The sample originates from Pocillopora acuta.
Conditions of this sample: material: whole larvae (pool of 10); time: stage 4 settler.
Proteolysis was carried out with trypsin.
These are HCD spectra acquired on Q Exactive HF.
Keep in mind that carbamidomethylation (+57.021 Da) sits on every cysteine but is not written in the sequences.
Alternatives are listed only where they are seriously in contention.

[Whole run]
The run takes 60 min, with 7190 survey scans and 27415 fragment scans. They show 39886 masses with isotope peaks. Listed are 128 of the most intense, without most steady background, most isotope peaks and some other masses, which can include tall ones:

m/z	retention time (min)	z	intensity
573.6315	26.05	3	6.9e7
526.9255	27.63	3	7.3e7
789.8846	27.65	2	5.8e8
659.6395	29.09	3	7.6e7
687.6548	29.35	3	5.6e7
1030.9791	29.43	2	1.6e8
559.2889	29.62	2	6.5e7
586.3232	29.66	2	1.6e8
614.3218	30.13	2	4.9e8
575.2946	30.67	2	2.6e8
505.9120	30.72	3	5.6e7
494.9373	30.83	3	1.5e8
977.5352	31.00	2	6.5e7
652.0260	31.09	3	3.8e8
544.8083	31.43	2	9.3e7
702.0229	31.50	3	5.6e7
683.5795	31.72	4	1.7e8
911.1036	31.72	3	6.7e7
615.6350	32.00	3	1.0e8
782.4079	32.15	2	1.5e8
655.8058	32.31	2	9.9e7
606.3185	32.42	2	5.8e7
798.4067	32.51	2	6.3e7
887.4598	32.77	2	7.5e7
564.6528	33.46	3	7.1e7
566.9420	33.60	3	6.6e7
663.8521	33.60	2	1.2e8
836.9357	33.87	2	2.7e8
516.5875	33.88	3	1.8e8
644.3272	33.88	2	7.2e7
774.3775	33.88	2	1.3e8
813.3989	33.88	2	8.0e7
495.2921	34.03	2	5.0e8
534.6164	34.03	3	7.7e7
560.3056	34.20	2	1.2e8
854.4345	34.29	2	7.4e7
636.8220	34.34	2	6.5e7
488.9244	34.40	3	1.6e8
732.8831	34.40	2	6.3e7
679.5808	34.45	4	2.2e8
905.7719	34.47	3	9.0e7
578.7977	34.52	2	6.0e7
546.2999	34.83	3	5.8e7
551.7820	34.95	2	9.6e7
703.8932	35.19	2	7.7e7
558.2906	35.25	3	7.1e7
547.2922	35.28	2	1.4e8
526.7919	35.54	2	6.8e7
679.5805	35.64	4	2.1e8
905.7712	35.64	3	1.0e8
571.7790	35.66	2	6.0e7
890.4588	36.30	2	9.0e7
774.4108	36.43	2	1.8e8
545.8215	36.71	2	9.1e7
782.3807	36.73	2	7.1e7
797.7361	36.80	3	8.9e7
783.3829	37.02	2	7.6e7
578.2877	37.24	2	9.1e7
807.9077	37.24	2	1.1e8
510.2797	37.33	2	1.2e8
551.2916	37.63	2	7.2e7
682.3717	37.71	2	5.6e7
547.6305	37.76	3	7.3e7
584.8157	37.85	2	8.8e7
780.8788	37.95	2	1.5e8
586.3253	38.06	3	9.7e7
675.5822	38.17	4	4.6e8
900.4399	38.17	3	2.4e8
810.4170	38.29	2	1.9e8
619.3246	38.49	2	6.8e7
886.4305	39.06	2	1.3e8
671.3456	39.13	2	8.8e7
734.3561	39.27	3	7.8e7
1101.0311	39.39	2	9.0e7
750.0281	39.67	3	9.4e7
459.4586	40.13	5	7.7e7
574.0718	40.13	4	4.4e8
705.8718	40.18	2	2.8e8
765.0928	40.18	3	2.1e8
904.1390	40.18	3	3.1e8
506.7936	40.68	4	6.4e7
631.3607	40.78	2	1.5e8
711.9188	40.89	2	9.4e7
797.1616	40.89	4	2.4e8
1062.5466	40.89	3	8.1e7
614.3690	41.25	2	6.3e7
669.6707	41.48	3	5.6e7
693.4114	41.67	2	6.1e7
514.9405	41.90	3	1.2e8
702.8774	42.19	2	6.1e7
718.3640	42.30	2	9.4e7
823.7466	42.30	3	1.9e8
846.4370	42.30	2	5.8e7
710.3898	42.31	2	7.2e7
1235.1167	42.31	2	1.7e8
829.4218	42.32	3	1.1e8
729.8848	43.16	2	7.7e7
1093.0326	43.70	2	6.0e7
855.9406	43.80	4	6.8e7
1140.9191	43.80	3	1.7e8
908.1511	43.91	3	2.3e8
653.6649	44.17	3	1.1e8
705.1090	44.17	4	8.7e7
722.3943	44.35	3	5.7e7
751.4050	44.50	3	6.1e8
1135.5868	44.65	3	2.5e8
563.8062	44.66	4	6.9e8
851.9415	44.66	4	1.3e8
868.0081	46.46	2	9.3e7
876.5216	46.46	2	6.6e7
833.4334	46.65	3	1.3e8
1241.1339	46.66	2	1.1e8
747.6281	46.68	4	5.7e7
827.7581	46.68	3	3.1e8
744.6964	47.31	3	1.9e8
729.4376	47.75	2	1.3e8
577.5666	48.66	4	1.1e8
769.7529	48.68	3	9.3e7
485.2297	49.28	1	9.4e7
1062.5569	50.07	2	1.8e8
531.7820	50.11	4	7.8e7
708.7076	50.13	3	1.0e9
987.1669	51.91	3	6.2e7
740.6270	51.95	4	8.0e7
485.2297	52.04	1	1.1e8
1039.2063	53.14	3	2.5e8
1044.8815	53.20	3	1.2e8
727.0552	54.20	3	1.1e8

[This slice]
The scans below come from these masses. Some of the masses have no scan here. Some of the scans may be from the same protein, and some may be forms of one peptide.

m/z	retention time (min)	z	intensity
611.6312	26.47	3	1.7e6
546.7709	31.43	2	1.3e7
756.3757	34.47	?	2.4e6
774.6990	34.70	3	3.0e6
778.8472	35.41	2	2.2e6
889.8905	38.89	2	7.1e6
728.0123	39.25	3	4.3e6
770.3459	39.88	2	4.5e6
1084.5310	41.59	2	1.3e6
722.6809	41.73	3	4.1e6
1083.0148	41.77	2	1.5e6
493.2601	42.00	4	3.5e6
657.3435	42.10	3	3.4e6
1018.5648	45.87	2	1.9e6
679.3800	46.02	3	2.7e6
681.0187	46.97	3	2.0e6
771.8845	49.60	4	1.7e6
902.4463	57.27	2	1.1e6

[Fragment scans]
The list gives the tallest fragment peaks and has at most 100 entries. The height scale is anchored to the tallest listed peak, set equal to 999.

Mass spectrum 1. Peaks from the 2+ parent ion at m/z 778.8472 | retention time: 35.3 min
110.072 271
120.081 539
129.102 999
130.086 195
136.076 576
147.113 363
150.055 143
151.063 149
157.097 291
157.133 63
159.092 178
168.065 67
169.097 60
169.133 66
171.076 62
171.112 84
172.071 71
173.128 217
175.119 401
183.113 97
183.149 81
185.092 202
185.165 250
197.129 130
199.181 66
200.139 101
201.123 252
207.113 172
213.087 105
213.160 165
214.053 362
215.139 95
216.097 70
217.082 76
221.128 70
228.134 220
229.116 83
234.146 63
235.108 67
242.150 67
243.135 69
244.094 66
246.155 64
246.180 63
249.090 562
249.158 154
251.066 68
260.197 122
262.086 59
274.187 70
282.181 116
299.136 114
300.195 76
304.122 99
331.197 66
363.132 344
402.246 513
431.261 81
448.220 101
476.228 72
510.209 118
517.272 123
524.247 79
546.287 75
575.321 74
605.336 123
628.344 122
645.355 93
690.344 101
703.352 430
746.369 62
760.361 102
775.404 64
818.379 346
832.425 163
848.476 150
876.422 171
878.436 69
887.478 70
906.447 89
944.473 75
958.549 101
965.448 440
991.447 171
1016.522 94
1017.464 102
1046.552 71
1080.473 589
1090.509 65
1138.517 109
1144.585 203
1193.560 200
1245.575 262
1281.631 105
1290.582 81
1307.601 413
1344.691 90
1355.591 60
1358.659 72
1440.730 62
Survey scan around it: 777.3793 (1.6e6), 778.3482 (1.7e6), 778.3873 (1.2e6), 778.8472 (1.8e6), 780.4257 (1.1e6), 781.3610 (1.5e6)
Possible peptides: {"TM(+15.99)NLDFDWDGAVR at M+1": "99%"}
Peak identities: 1080.473 = y9; 249.090 = b2; 120.081 = immonium F; 402.246 = y4; 965.448 = y8; 703.352 = y6; 1307.601 = y11; 175.119 = y1; 818.379 = y7; 363.132 = b3; 228.134 = internal GAV; 185.092 = b2-CH4SO; 1193.560 = y10; 159.092 = immonium W; 517.272 = y5; 299.136 = b3-CH4SO; 1290.582 = y11-NH3; 274.187 = y2; 244.094 = internal DGA

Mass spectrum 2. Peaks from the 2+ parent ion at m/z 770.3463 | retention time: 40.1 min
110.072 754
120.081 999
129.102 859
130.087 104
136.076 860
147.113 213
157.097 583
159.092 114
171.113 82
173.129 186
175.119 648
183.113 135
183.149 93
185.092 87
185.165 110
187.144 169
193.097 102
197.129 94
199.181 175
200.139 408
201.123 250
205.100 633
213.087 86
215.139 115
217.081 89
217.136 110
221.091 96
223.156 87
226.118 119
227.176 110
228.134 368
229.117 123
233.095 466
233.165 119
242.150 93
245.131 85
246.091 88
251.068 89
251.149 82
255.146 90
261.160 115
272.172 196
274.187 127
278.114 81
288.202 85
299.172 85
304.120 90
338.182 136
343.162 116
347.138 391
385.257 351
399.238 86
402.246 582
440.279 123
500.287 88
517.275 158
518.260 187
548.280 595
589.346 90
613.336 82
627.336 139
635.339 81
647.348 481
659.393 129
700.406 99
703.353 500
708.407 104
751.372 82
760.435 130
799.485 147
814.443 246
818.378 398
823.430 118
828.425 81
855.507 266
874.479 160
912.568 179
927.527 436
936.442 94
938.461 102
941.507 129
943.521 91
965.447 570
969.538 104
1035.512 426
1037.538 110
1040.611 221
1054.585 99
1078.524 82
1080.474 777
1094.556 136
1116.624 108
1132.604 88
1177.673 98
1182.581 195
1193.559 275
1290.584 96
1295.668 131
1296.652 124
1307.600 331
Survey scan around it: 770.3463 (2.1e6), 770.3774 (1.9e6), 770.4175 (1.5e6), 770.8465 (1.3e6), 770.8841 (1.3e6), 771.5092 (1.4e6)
Possible peptides: {"TMNLDFDWDGAVR": "99%"}
Peak identities: 120.081 = immonium F; 1080.474 = y9; 175.119 = y1; 205.100 = a2; 402.246 = y4; 965.447 = y8; 703.353 = y6; 233.095 = b2; 818.378 = y7; 347.138 = b3; 228.134 = internal GAV; 1307.600 = y11; 1193.559 = y10; 517.275 = y5; 274.187 = y2; 343.162 = internal NLD; 159.092 = immonium W; 1290.584 = y11-NH3
Probable co-eluting peptide: GTGNVEDDLIIFPDDIEYKR, charge 3, m/z 770.38; its peaks: 708.407 = y5; 823.430 = y6; 938.461 = y7; 1035.512 = y8; 1182.581 = y9; 1295.668 = y10

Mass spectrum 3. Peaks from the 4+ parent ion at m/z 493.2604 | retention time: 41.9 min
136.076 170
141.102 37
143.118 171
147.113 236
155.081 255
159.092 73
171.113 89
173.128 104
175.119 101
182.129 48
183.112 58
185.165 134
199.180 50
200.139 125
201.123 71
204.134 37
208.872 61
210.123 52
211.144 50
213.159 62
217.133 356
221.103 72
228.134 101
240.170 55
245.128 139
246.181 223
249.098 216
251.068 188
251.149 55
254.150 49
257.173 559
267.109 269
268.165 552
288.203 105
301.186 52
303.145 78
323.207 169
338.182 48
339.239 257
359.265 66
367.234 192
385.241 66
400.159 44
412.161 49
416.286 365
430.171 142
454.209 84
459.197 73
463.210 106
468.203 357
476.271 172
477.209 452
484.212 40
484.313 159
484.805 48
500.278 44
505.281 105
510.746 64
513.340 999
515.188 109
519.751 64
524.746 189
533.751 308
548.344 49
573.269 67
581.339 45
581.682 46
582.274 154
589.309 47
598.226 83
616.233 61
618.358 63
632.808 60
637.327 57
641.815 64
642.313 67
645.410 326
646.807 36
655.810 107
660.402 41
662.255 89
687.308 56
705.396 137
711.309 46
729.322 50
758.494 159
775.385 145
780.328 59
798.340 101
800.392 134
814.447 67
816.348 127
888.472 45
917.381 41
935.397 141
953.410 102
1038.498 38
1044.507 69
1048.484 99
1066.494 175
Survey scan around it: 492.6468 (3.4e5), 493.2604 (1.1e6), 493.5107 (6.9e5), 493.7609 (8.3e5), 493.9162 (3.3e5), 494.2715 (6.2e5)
Possible peptides: {"EHYADLSHLPFFPGLVK": "99%"}
Peak identities: 513.340 = y5; 257.173 = y5^2; 268.165 = internal PGL; 477.209 = b8^2; 416.286 = y4; 468.203 = b8-H2O^2; 217.133 = internal PF-CO; 533.751 = b9^2; 267.109 = b2; 155.081 = internal PG; 147.113 = y1; 246.181 = y2; 249.098 = b2-H2O; 367.234 = internal PGLV; 524.746 = b9-H2O^2; 1066.494 = b9; 143.118 = internal GL-CO; 136.076 = immonium Y; 582.274 = b10^2; 430.171 = b3; 935.397 = b8-H2O; 245.128 = internal PF; 185.165 = internal LV-CO; 816.348 = b7; 655.810 = b11^2; 505.281 = internal LPFF; 173.128 = internal LS-CO; 953.410 = b8; 798.340 = b7-H2O; 1048.484 = b9-H2O; 171.113 = internal GL; 598.226 = b5-H2O; 201.123 = internal LS; 573.269 = b10-H2O^2; 359.265 = y3; 213.159 = internal LV; 616.233 = b5; 183.112 = internal LS-H2O; 251.149 = internal HL; 211.144 = internal LP; 729.322 = b6; 412.161 = b3-H2O; 338.182 = internal LSH; 711.309 = b6-H2O; 660.402 = y6; 1038.498 = a9; 646.807 = b11-H2O^2

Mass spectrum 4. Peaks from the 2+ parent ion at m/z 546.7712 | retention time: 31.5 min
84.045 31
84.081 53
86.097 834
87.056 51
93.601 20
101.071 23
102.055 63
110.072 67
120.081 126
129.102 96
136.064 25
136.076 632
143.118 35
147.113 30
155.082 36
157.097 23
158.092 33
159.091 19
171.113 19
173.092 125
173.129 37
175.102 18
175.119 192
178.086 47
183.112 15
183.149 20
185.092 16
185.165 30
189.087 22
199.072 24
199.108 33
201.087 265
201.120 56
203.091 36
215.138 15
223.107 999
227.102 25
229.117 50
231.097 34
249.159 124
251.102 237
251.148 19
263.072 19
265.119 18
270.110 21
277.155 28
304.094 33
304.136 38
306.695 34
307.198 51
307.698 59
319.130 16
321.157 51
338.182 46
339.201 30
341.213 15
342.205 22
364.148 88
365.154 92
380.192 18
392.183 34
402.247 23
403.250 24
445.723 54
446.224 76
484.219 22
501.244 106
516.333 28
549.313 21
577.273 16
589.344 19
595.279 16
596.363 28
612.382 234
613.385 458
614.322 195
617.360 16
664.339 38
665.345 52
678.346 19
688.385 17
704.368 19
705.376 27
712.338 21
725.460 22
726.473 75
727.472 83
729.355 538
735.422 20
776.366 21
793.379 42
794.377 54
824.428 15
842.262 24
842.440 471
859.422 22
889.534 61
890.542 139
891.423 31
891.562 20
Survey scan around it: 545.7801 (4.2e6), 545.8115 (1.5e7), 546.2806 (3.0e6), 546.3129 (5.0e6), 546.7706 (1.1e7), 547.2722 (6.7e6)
Possible peptides: {"SYIDLYYR": "99%"}
Peak identities: 223.107 = a2; 86.097 = immonium L/I; 136.076 = immonium Y; 729.355 = y5; 842.440 = y6; 251.102 = b2; 175.119 = y1; 249.159 = internal YI-CO; 501.244 = y3; 321.157 = y2-NH3; 229.117 = internal ID; 338.182 = y2; 392.183 = internal YID; 158.092 = y1-NH3; 277.155 = internal YI; 484.219 = y3-NH3; 824.428 = y6-H2O

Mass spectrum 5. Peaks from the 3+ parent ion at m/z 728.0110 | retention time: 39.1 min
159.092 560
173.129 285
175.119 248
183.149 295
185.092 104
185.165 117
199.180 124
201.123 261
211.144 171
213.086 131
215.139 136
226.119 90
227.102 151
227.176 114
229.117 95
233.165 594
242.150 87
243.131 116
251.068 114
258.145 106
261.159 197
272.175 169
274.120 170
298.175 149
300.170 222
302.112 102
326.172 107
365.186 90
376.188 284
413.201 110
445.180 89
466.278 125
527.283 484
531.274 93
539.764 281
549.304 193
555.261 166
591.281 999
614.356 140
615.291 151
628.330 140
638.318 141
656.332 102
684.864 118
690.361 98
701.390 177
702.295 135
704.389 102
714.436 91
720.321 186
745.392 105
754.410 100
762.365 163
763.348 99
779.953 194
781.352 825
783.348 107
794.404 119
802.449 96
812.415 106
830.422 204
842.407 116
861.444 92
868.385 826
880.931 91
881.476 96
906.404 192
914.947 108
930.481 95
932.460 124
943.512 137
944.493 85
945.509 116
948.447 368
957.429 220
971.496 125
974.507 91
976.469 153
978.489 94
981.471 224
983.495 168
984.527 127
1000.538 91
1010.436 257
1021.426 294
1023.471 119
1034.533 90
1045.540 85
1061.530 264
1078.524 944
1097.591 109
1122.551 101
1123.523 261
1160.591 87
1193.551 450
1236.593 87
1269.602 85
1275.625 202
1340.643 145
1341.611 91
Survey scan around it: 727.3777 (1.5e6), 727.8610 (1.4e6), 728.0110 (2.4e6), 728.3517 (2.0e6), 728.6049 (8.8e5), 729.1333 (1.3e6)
Possible peptides: {"LWFKDEELVDWEPEM(+15.99)AK at M+1": "99%"}
Peak identities: 591.281 = y5; 159.092 = immonium W; 527.283 = y5-CH4SO; 948.447 = b7; 1021.426 = y8; 1061.530 = b8; 201.123 = y2-NH3; 300.170 = b2; 957.429 = y8-CH4SO; 1275.625 = b10; 906.404 = y7; 720.321 = y6; 272.175 = a2; 638.318 = b10^2; 842.407 = y7-CH4SO; 690.361 = b5; 531.274 = b8^2; 365.186 = y3; 1160.591 = b9

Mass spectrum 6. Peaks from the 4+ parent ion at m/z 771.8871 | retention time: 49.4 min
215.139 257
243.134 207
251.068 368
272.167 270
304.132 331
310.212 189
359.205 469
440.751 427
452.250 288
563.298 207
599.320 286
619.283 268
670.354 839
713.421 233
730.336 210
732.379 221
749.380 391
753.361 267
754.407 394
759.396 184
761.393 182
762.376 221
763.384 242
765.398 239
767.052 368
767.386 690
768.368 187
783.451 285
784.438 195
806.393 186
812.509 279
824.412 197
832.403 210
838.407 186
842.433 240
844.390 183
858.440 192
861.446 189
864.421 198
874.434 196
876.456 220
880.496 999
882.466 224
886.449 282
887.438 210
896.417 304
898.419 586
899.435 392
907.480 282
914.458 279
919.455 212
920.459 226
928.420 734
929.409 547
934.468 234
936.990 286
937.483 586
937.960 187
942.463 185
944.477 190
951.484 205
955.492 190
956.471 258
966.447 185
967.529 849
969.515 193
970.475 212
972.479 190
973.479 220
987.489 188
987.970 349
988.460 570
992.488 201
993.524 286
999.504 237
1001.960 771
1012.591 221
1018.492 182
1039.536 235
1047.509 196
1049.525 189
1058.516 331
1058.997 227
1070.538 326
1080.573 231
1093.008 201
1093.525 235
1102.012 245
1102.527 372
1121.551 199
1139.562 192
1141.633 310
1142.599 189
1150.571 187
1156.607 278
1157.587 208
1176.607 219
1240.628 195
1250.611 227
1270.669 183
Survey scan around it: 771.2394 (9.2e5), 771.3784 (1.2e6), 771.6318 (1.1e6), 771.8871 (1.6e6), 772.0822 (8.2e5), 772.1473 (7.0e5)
Possible peptides: {"APDLTERDPQREM(+15.99)WNFLSPIAFFASK at M+2": "75%", "APDLTERDPQREMW(+15.99)NFLSPIAFFASK at M+2": "10%"}
Localization is not certain.
Peak identities under the best match: 880.496 = y8; 967.529 = y9; 670.354 = y6; 1001.960 = b16^2; 928.420 = b15^2; 767.386 = y19^3; 898.419 = b8; 440.751 = y8^2; 1058.516 = b17^2; 452.250 = y4; 599.320 = y5; 783.451 = y7; 619.283 = b15^3; 1102.012 = b18^2; 765.398 = b7-H2O; 1093.008 = b18-H2O^2; 1150.571 = y19^2

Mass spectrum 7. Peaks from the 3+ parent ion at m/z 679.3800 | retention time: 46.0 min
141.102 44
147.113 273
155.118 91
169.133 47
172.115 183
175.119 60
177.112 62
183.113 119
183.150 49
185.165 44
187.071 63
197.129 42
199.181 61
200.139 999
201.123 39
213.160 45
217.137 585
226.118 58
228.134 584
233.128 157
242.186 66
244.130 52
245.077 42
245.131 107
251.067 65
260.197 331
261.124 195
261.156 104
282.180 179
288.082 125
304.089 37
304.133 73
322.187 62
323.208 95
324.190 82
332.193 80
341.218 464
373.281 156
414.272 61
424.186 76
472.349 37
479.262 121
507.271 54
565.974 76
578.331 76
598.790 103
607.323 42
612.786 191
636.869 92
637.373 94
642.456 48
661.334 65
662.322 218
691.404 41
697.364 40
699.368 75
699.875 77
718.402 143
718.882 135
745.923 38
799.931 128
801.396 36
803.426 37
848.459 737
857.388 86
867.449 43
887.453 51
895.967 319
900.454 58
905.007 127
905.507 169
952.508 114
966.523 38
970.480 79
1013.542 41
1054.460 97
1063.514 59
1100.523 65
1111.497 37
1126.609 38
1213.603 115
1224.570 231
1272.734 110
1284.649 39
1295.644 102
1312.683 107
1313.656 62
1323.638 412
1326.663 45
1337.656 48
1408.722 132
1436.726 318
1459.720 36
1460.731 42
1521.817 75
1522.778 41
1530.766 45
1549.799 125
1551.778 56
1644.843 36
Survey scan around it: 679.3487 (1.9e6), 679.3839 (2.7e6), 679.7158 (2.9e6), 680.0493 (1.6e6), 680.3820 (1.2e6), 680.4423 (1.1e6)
Possible peptides: {"NLLPYYPFRDDGLVILK": "99%"}
Peak identities: 200.139 = a2; 848.459 = y14^2; 228.134 = b2; 341.218 = b3; 260.197 = y2; 147.113 = y1; 905.507 = y15^2 13C; 373.281 = y3; 718.402 = y12^2; 799.931 = y13^2; 905.007 = y15^2; 288.082 = internal DDG; 1272.734 = y11; 323.208 = b3-H2O; 637.373 = y11^2 13C; 636.869 = y11^2; 324.190 = b3-NH3; 565.974 = y14^3; 424.186 = internal PYY; 242.186 = y2-H2O; 642.456 = y6; 472.349 = y4

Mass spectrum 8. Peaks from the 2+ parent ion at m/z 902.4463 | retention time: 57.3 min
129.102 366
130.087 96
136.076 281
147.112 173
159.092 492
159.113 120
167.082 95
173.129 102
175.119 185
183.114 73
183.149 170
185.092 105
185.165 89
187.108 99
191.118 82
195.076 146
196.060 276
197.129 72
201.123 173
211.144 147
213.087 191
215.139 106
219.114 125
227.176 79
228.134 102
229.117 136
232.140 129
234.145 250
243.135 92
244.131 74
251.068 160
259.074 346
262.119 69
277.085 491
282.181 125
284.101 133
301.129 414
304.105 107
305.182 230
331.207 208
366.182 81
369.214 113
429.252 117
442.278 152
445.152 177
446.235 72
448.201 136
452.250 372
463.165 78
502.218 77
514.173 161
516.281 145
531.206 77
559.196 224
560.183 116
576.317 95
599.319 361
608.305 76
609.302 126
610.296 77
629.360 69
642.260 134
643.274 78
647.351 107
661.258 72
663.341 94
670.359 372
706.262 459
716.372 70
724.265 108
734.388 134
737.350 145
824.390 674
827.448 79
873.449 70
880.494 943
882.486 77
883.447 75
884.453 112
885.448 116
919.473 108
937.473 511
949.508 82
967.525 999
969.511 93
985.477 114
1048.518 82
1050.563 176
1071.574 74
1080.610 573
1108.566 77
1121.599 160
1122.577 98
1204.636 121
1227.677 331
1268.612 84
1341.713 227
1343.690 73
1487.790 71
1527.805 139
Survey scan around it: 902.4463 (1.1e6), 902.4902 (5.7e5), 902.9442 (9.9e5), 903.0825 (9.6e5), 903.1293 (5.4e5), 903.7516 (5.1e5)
Possible peptides: {"EM(+15.99)WNFLSPIAFFASK": "99%"}
Peak identities: 967.525 = y9; 880.494 = y8; 1080.610 = y10; 159.092 = immonium W; 277.085 = b2; 706.262 = b5-H2O; 301.129 = internal WN; 452.250 = y4; 670.359 = y6; 129.102 = y1-H2O; 599.319 = y5; 259.074 = b2-H2O; 1227.677 = y11; 234.145 = y2; 305.182 = y3; 1341.713 = y12; 559.196 = b4-H2O; 213.087 = b2-CH4SO; 445.152 = b3-H2O; 201.123 = internal LS; 147.112 = y1; 183.149 = internal PI-CO; 211.144 = internal PI; 1527.805 = y13; 448.201 = internal WNF; 282.181 = internal PIA; 219.114 = internal AF; 429.252 = internal PIAF; 560.183 = b4-NH3; 369.214 = internal SPIA; 647.351 = internal PIAFFA; 185.092 = internal SP; 173.129 = internal LS-CO; 130.087 = y1-NH3; 576.317 = internal PIAFF; 167.082 = internal SP-H2O; 191.118 = internal AF-CO; 949.508 = y9-H2O; 366.182 = internal AFF; 463.165 = b3; 183.114 = internal LS-H2O; 262.119 = internal NF
Probable co-eluting peptide: SVGADNYDAMLDSVM(+15.99)ALISQYDVGR, charge 3, m/z 902.75; its peaks: 175.119 = y1; 187.108 = b2; 232.140 = y2; 244.131 = b3; 331.207 = y3; 446.235 = y4; 609.302 = y5; 824.390 = y7; 937.473 = y8; 1050.563 = y9; 1121.599 = y10

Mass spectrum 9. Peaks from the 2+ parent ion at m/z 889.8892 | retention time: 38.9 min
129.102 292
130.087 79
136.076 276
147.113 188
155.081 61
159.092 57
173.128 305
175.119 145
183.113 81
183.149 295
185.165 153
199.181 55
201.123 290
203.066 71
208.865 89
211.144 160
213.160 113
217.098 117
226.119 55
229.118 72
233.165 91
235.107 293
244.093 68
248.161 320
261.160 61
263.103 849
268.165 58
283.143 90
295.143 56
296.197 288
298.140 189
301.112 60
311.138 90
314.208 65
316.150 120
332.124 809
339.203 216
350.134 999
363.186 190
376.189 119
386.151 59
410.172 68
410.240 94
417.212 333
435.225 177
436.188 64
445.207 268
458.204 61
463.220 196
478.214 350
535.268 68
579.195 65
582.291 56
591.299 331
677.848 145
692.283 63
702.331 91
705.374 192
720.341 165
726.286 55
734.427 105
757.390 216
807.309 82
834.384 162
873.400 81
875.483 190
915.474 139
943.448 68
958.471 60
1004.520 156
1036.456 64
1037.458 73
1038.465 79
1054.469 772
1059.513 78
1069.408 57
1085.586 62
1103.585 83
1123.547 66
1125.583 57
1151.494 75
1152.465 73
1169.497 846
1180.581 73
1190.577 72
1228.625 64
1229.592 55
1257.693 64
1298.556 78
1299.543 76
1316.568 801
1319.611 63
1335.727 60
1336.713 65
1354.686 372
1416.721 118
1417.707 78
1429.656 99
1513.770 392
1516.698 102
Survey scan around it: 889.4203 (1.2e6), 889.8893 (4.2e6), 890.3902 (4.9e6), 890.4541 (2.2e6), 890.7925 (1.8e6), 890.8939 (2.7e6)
Possible peptides: {"FDSLFDYGNELDDTK": "99%"}
Peak identities: 350.134 = b3; 263.103 = b2; 1169.497 = y10; 332.124 = b3-H2O; 1316.568 = y11; 1054.469 = y9; 478.214 = y4; 591.299 = y5; 248.161 = y2; 173.128 = internal SL-CO; 235.107 = a2; 129.102 = y1-H2O; 201.123 = internal SL; 136.076 = immonium Y; 445.207 = b4-H2O; 463.220 = b4; 363.186 = y3; 298.140 = internal DSL-H2O; 147.113 = y1; 435.225 = a4; 720.341 = y6; 834.384 = y7; 316.150 = internal DSL; 376.189 = internal LFD; 1429.656 = y12; 702.331 = y6-H2O; 233.165 = internal LF-CO; 873.400 = y8-H2O; 183.113 = internal SL-H2O; 130.087 = y1-NH3; 1038.465 = y9-H2O 13C2; 1298.556 = y11-H2O; 1299.543 = y11-NH3; 1151.494 = y10-H2O; 1037.458 = y9-H2O 13C; 1152.465 = y10-NH3; 229.118 = internal LD; 203.066 = internal DS; 244.093 = internal NE; 1036.456 = y9-H2O; 261.160 = internal LF; 301.112 = internal GNE

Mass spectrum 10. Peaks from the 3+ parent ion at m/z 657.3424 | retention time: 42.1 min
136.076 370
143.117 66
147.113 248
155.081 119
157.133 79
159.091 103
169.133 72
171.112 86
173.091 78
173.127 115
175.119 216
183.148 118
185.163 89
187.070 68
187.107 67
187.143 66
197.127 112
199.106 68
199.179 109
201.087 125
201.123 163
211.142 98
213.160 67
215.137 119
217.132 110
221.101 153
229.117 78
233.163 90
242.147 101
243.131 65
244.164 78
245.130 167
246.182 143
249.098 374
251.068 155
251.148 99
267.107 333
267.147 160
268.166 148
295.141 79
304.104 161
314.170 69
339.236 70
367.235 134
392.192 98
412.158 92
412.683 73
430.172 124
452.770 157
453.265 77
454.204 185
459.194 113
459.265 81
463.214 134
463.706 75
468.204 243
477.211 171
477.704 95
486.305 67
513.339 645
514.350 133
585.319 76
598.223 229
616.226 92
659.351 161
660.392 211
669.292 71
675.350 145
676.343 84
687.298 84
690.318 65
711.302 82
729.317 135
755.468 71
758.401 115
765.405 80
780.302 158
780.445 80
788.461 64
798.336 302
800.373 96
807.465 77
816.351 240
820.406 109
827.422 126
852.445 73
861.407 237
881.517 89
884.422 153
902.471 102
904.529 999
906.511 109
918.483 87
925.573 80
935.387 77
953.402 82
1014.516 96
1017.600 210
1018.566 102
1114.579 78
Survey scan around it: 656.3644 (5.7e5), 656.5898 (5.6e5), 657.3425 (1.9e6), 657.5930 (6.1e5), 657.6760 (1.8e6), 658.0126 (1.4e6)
The same neutral mass as scan 3, in a different charge state and at about the same time. Shared peaks include that scan's b5, b6, b7, b8, b8^2, y1, y2 and y5.
Possible peptides: {"EHYADLSHLPFFPGLVK": "99%"}
Peak identities: 904.529 = y8; 513.339 = y5; 249.098 = b2-H2O; 136.076 = immonium Y; 267.107 = b2; 798.336 = b7-H2O; 147.113 = y1; 468.204 = b8-H2O^2; 816.351 = b7; 598.223 = b5-H2O; 1017.600 = y9; 477.211 = b8^2; 245.130 = internal PF; 201.123 = internal LS; 659.351 = internal PFFPGL; 267.147 = internal FF-CO; 452.770 = y8^2; 268.166 = internal PGL; 246.182 = y2; 729.317 = b6; 367.235 = internal PGLV; 430.172 = b3; 155.081 = internal PG; 183.148 = internal LP-CO; 173.127 = internal LS-CO; 217.132 = internal PF-CO; 251.148 = internal HL; 211.142 = internal LP; 412.158 = b3-H2O; 616.226 = b5; 185.163 = internal LV-CO; 171.112 = internal GL; 953.402 = b8; 711.302 = b6-H2O; 295.141 = internal FF; 229.117 = internal DL; 935.387 = b8-H2O; 807.465 = y7; 852.445 = y15^2; 187.070 = internal AD; 213.160 = internal LV; 143.117 = internal GL-CO

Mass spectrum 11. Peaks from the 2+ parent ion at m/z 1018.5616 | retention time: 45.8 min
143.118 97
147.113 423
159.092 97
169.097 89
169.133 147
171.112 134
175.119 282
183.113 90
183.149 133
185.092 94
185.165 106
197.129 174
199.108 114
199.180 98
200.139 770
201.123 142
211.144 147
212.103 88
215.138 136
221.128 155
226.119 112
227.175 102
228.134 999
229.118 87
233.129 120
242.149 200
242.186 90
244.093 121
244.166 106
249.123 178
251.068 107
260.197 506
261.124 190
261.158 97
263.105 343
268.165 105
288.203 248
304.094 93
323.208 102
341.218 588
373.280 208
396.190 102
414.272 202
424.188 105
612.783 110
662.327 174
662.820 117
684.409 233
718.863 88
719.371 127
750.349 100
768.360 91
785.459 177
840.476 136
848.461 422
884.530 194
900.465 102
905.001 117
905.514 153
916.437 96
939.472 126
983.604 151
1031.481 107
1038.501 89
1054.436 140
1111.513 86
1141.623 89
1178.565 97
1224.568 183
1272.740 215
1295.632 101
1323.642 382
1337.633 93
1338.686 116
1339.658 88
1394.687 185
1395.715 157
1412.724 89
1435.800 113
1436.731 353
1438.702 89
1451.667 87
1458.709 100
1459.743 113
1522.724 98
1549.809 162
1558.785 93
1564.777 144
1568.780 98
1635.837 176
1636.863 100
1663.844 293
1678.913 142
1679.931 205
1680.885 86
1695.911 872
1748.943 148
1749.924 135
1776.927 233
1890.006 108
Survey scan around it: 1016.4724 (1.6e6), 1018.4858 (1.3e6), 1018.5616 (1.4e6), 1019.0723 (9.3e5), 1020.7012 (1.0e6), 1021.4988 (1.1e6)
The same neutral mass as scan 7, at another charge and at about the same time. The peaks in common include scan 7's b2, b3, y1, y2, y3, y11, y14^2 and y15^2.
Possible peptides: {"NLLPYYPFRDDGLVILK": "99%"}
Peak identities: 228.134 = b2; 1695.911 = y14; 200.139 = a2; 341.218 = b3; 260.197 = y2; 147.113 = y1; 848.461 = y14^2; 1663.844 = b14; 1776.927 = b15; 1272.740 = y11; 373.280 = y3; 1394.687 = b11; 1748.943 = a15; 1564.777 = b13; 905.001 = y15^2; 1435.800 = y12; 1890.006 = b16; 424.188 = internal PYY; 323.208 = b3-H2O; 242.186 = y2-H2O

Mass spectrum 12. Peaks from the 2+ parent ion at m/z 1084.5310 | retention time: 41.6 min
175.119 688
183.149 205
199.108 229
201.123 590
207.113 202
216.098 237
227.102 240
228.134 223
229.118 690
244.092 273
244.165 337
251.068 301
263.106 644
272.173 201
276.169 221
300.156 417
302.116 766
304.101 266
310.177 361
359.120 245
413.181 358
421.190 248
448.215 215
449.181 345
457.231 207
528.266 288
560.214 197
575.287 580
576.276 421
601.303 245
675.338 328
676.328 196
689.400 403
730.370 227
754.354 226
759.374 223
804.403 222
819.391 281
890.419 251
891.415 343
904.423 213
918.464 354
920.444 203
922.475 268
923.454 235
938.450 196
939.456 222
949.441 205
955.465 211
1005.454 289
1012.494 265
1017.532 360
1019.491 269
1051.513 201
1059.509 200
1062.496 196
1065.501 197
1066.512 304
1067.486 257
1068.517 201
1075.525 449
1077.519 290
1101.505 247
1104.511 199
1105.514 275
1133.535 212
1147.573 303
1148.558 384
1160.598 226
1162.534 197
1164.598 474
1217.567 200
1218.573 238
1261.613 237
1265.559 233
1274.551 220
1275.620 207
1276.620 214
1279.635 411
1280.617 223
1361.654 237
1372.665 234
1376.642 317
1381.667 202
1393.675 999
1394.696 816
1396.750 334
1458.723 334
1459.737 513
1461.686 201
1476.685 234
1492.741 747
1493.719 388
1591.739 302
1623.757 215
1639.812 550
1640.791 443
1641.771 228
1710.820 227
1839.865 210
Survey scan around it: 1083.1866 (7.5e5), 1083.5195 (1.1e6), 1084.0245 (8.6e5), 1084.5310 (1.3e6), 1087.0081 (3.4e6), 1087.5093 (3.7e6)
Possible peptides: {"LWFKDEELVDWEPEMAK at M+3": "35%"}
Peak identities: 201.123 = y2-NH3; 575.287 = y5; 891.415 = y7 13C; 1005.454 = y8; 819.391 = b6; 1105.514 = y9 13C; 890.419 = y7; 1218.573 = y10 13C; 1160.598 = b9; 1276.620 = b10 13C; 1275.620 = b10; 272.173 = a2; 1461.686 = b11; 1217.567 = y10; 1104.511 = y9

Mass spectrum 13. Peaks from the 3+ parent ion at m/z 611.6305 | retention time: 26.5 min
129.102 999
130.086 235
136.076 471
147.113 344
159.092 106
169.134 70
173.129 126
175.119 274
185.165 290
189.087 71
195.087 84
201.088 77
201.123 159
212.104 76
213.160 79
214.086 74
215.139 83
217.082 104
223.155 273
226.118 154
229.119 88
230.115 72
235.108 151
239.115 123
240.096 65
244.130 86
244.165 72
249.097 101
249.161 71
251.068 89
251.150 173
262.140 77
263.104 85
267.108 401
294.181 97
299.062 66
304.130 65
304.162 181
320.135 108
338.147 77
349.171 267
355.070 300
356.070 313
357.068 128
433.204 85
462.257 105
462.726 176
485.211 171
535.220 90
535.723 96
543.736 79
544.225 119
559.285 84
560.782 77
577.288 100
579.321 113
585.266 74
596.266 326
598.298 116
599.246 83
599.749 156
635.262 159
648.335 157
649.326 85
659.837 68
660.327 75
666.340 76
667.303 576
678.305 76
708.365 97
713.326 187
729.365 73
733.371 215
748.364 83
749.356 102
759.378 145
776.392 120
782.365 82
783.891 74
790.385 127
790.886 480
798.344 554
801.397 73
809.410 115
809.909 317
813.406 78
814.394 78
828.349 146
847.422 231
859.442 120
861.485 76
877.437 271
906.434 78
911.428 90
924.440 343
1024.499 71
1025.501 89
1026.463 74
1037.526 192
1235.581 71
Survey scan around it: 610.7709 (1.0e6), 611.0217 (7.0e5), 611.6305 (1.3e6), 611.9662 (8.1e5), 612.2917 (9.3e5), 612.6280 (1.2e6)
Possible peptides: {"HEAFIDDKTQWISDK": "99%"}
Peak identities: 129.102 = y1-H2O; 267.108 = b2; 147.113 = y1; 877.437 = y7; 349.171 = y3; 130.086 = y1-NH3; 713.326 = b6; 485.211 = b4; 648.335 = y5; 828.349 = b7; 759.378 = y6-NH3; 239.115 = a2; 859.442 = y7-H2O; 776.392 = y6; 598.298 = b5; 320.135 = b3-H2O; 159.092 = immonium W; 462.257 = y4; 249.097 = b2-H2O; 244.130 = y2-H2O; 748.364 = y12^2; 262.140 = y2; 338.147 = b3; 560.782 = y9^2; 783.891 = y13^2; 1235.581 = y10
Probable co-eluting peptide: KHEAIETDIMAYEER, charge 3, m/z 612.29; its peaks: 175.119 = y1; 304.162 = y2; 433.204 = y3; 579.321 = b5; 596.266 = y4; 667.303 = y5; 708.365 = b6; 798.344 = y6; 809.410 = b7; 911.428 = y7; 924.440 = b8; 1037.526 = b9

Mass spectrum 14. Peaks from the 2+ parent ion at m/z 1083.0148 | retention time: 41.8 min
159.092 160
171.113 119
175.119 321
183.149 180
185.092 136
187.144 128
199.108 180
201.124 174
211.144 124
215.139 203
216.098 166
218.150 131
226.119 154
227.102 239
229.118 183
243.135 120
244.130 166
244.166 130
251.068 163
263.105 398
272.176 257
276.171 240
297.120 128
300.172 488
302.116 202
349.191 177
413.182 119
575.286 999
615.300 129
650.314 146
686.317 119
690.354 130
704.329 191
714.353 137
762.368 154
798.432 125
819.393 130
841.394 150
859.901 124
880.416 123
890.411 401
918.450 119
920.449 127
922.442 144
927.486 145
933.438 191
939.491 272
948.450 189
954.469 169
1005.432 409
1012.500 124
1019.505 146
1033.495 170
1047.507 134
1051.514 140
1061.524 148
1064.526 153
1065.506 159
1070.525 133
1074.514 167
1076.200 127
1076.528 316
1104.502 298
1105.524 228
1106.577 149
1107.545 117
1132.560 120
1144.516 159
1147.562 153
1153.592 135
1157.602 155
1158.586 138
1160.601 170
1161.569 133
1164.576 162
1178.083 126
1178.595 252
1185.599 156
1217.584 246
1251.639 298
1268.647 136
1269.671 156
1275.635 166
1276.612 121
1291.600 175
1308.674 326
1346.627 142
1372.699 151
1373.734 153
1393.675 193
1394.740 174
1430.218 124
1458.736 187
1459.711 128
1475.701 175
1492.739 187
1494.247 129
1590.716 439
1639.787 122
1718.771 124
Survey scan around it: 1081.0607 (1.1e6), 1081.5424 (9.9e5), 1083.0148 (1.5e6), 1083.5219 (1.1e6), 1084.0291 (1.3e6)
Possible peptides: {"LWFKDEELVDWEPEMAK": "99%"}
Peak identities: 575.286 = y5; 300.172 = b2; 1590.716 = y13; 1005.432 = y8; 890.411 = y7; 1104.502 = y9; 272.176 = a2; 1217.584 = y10; 933.438 = y15^2; 704.329 = y6; 948.450 = b7; 349.191 = y3; 1475.701 = y12; 201.124 = y2-NH3; 1160.601 = b9; 1074.514 = parent-NH3^2; 1275.635 = b10; 159.092 = immonium W; 1061.524 = b8; 1346.627 = y11; 218.150 = y2; 819.393 = b6; 690.354 = b5; 920.449 = a7; 1718.771 = y14; 859.901 = y14^2; 686.317 = y6-H2O; 413.182 = internal WEP

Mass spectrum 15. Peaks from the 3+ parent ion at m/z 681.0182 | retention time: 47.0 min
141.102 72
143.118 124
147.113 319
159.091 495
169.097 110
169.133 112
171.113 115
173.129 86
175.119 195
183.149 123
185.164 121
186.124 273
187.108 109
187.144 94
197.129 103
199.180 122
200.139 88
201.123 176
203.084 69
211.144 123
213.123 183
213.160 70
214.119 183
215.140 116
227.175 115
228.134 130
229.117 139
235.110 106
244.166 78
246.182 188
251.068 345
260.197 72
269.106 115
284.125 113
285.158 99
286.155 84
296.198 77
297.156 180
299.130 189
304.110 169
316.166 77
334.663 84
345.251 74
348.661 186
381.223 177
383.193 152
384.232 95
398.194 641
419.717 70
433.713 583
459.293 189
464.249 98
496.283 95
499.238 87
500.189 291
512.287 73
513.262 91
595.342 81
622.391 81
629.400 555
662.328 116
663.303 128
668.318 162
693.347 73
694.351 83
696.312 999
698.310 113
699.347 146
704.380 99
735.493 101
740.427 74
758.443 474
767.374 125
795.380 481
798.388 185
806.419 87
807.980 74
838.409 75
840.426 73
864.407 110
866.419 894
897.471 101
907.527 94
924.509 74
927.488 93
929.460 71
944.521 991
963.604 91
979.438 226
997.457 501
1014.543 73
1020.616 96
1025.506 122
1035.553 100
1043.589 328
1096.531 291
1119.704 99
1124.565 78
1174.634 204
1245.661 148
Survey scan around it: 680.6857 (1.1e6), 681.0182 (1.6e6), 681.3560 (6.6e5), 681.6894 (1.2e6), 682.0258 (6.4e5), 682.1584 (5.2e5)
Possible peptides: {"HMSSGPVVAMVWEGLNVVK at M+1": "99%"}
Peak identities: 696.312 = b7; 944.521 = y8; 866.419 = b9; 398.194 = b8^2; 433.713 = b9^2; 629.400 = y6; 997.457 = b10; 159.091 = immonium W; 795.380 = b8; 758.443 = y7; 1043.589 = y9; 147.113 = y1; 1096.531 = b11; 500.189 = b5; 186.124 = internal NV-CO; 979.438 = b10-H2O; 1174.634 = y10; 459.293 = y4; 299.130 = b6^2; 246.182 = y2; 348.661 = b7^2; 214.119 = internal NV; 668.318 = a7; 1245.661 = y11; 228.134 = internal LN; 143.118 = internal VA-CO; 171.113 = internal VA; 269.106 = b2; 169.133 = internal PV-CO; 197.129 = internal PV; 285.158 = internal GLN; 464.249 = y8-NH3^2; 927.488 = y8-NH3; 200.139 = internal LN-CO; 499.238 = b10^2; 173.129 = y3^2; 286.155 = internal VW; 296.198 = internal PVV; 345.251 = y3; 740.427 = y7-H2O; 203.084 = internal AM

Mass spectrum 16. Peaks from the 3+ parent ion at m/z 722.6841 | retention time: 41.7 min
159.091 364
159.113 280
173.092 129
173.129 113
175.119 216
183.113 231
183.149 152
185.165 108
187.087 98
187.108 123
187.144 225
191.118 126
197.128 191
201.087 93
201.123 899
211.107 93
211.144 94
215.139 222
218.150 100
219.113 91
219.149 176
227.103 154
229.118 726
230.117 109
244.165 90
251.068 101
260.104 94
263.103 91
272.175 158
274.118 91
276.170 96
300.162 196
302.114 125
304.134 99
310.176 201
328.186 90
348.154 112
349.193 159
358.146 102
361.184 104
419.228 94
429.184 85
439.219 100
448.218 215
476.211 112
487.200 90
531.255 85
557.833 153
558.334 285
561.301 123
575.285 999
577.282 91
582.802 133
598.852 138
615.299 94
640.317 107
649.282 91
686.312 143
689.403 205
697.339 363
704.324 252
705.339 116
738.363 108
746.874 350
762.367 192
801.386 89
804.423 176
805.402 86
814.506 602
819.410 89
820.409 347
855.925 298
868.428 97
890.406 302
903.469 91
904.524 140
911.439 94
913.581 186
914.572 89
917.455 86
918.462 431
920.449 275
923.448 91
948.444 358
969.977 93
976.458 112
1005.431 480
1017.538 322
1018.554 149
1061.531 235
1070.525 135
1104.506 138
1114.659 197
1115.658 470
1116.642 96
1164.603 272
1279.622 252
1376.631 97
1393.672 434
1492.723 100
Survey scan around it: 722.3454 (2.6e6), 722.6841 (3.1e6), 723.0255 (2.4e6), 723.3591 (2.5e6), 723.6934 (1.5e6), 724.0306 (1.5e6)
Possible peptides: {"LWFKDEELVDWEPEMAK at M+1": "99%"}
Peak identities: 575.285 = y5; 201.123 = y2-NH3; 1005.431 = y8; 159.091 = immonium W; 948.444 = b7; 820.409 = b6 13C; 890.406 = y7; 920.449 = a7; 704.324 = y6; 1061.531 = b8; 349.193 = y3; 272.175 = a2; 686.312 = y6-H2O; 1104.506 = y9; 358.146 = internal PEM; 218.150 = y2; 328.186 = internal LVD; 487.200 = internal DEEL; 819.410 = b6; 801.386 = b6-H2O

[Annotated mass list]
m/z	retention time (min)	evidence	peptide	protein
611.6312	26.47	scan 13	HEAFIDDKTQWISDK	Lipoxygenase domain-containing protein (A0A3M6UG69)
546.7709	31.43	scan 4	SYIDLYYR	Lipoxygenase domain-containing protein (A0A3M6UG69)
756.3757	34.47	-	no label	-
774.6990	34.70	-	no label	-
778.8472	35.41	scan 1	TM(+15.99)NLDFDWDGAVR at M+1	Lipoxygenase domain-containing protein (A0A3M6UG69)
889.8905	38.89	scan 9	FDSLFDYGNELDDTK	Lipoxygenase domain-containing protein (A0A3M6UG69)
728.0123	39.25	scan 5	LWFKDEELVDWEPEM(+15.99)AK at M+1	Nucleoside diphosphate kinase (A0AAU9W1J5)
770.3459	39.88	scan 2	TMNLDFDWDGAVR	Lipoxygenase domain-containing protein (A0A3M6UG69)
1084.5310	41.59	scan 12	LWFKDEELVDWEPEMAK at M+3 (only a guess)	Nucleoside diphosphate kinase (A0AAU9W1J5), if the peptide is right
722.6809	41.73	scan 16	LWFKDEELVDWEPEMAK at M+1	Nucleoside diphosphate kinase (A0AAU9W1J5)
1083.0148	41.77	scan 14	LWFKDEELVDWEPEMAK	Nucleoside diphosphate kinase (A0AAU9W1J5)
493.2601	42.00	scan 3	EHYADLSHLPFFPGLVK	Nucleoside diphosphate kinase (A0AAU9W1J5)
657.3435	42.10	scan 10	EHYADLSHLPFFPGLVK	Nucleoside diphosphate kinase (A0AAU9W1J5)
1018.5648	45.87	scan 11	NLLPYYPFRDDGLVILK	Lipoxygenase domain-containing protein (A0A3M6UG69)
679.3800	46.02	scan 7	NLLPYYPFRDDGLVILK	Lipoxygenase domain-containing protein (A0A3M6UG69)
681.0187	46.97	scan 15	HMSSGPVVAMVWEGLNVVK at M+1	Nucleoside diphosphate kinase (A0AAU9W1J5)
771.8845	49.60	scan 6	APDLTERDPQREM(+15.99)WNFLSPIAFFASK at M+2 (site uncertain)	Lipoxygenase domain-containing protein (A0A3M6UG69)
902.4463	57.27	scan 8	EM(+15.99)WNFLSPIAFFASK	Lipoxygenase domain-containing protein (A0A3M6UG69)

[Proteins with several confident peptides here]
- Scans 1, 2, 4, 6, 7, 8, 9, 11 and 13: 7 peptides of Lipoxygenase domain-containing protein (pdam_00004228, A0A3M6UG69, Pocillopora damicornis). These scans cover residues 172-186, 277-289, 321-346, 495-511, 519-526 and 644-658 of its 707 residues.
- Scans 3, 5, 10, 14, 15 and 16: 3 peptides of Nucleoside diphosphate kinase (PMEA_00033535, A0AAU9W1J5, Pocillopora meandrina). These scans cover residues 190-225 and 454-470 of its 474 residues. Scan 12 may belong here too.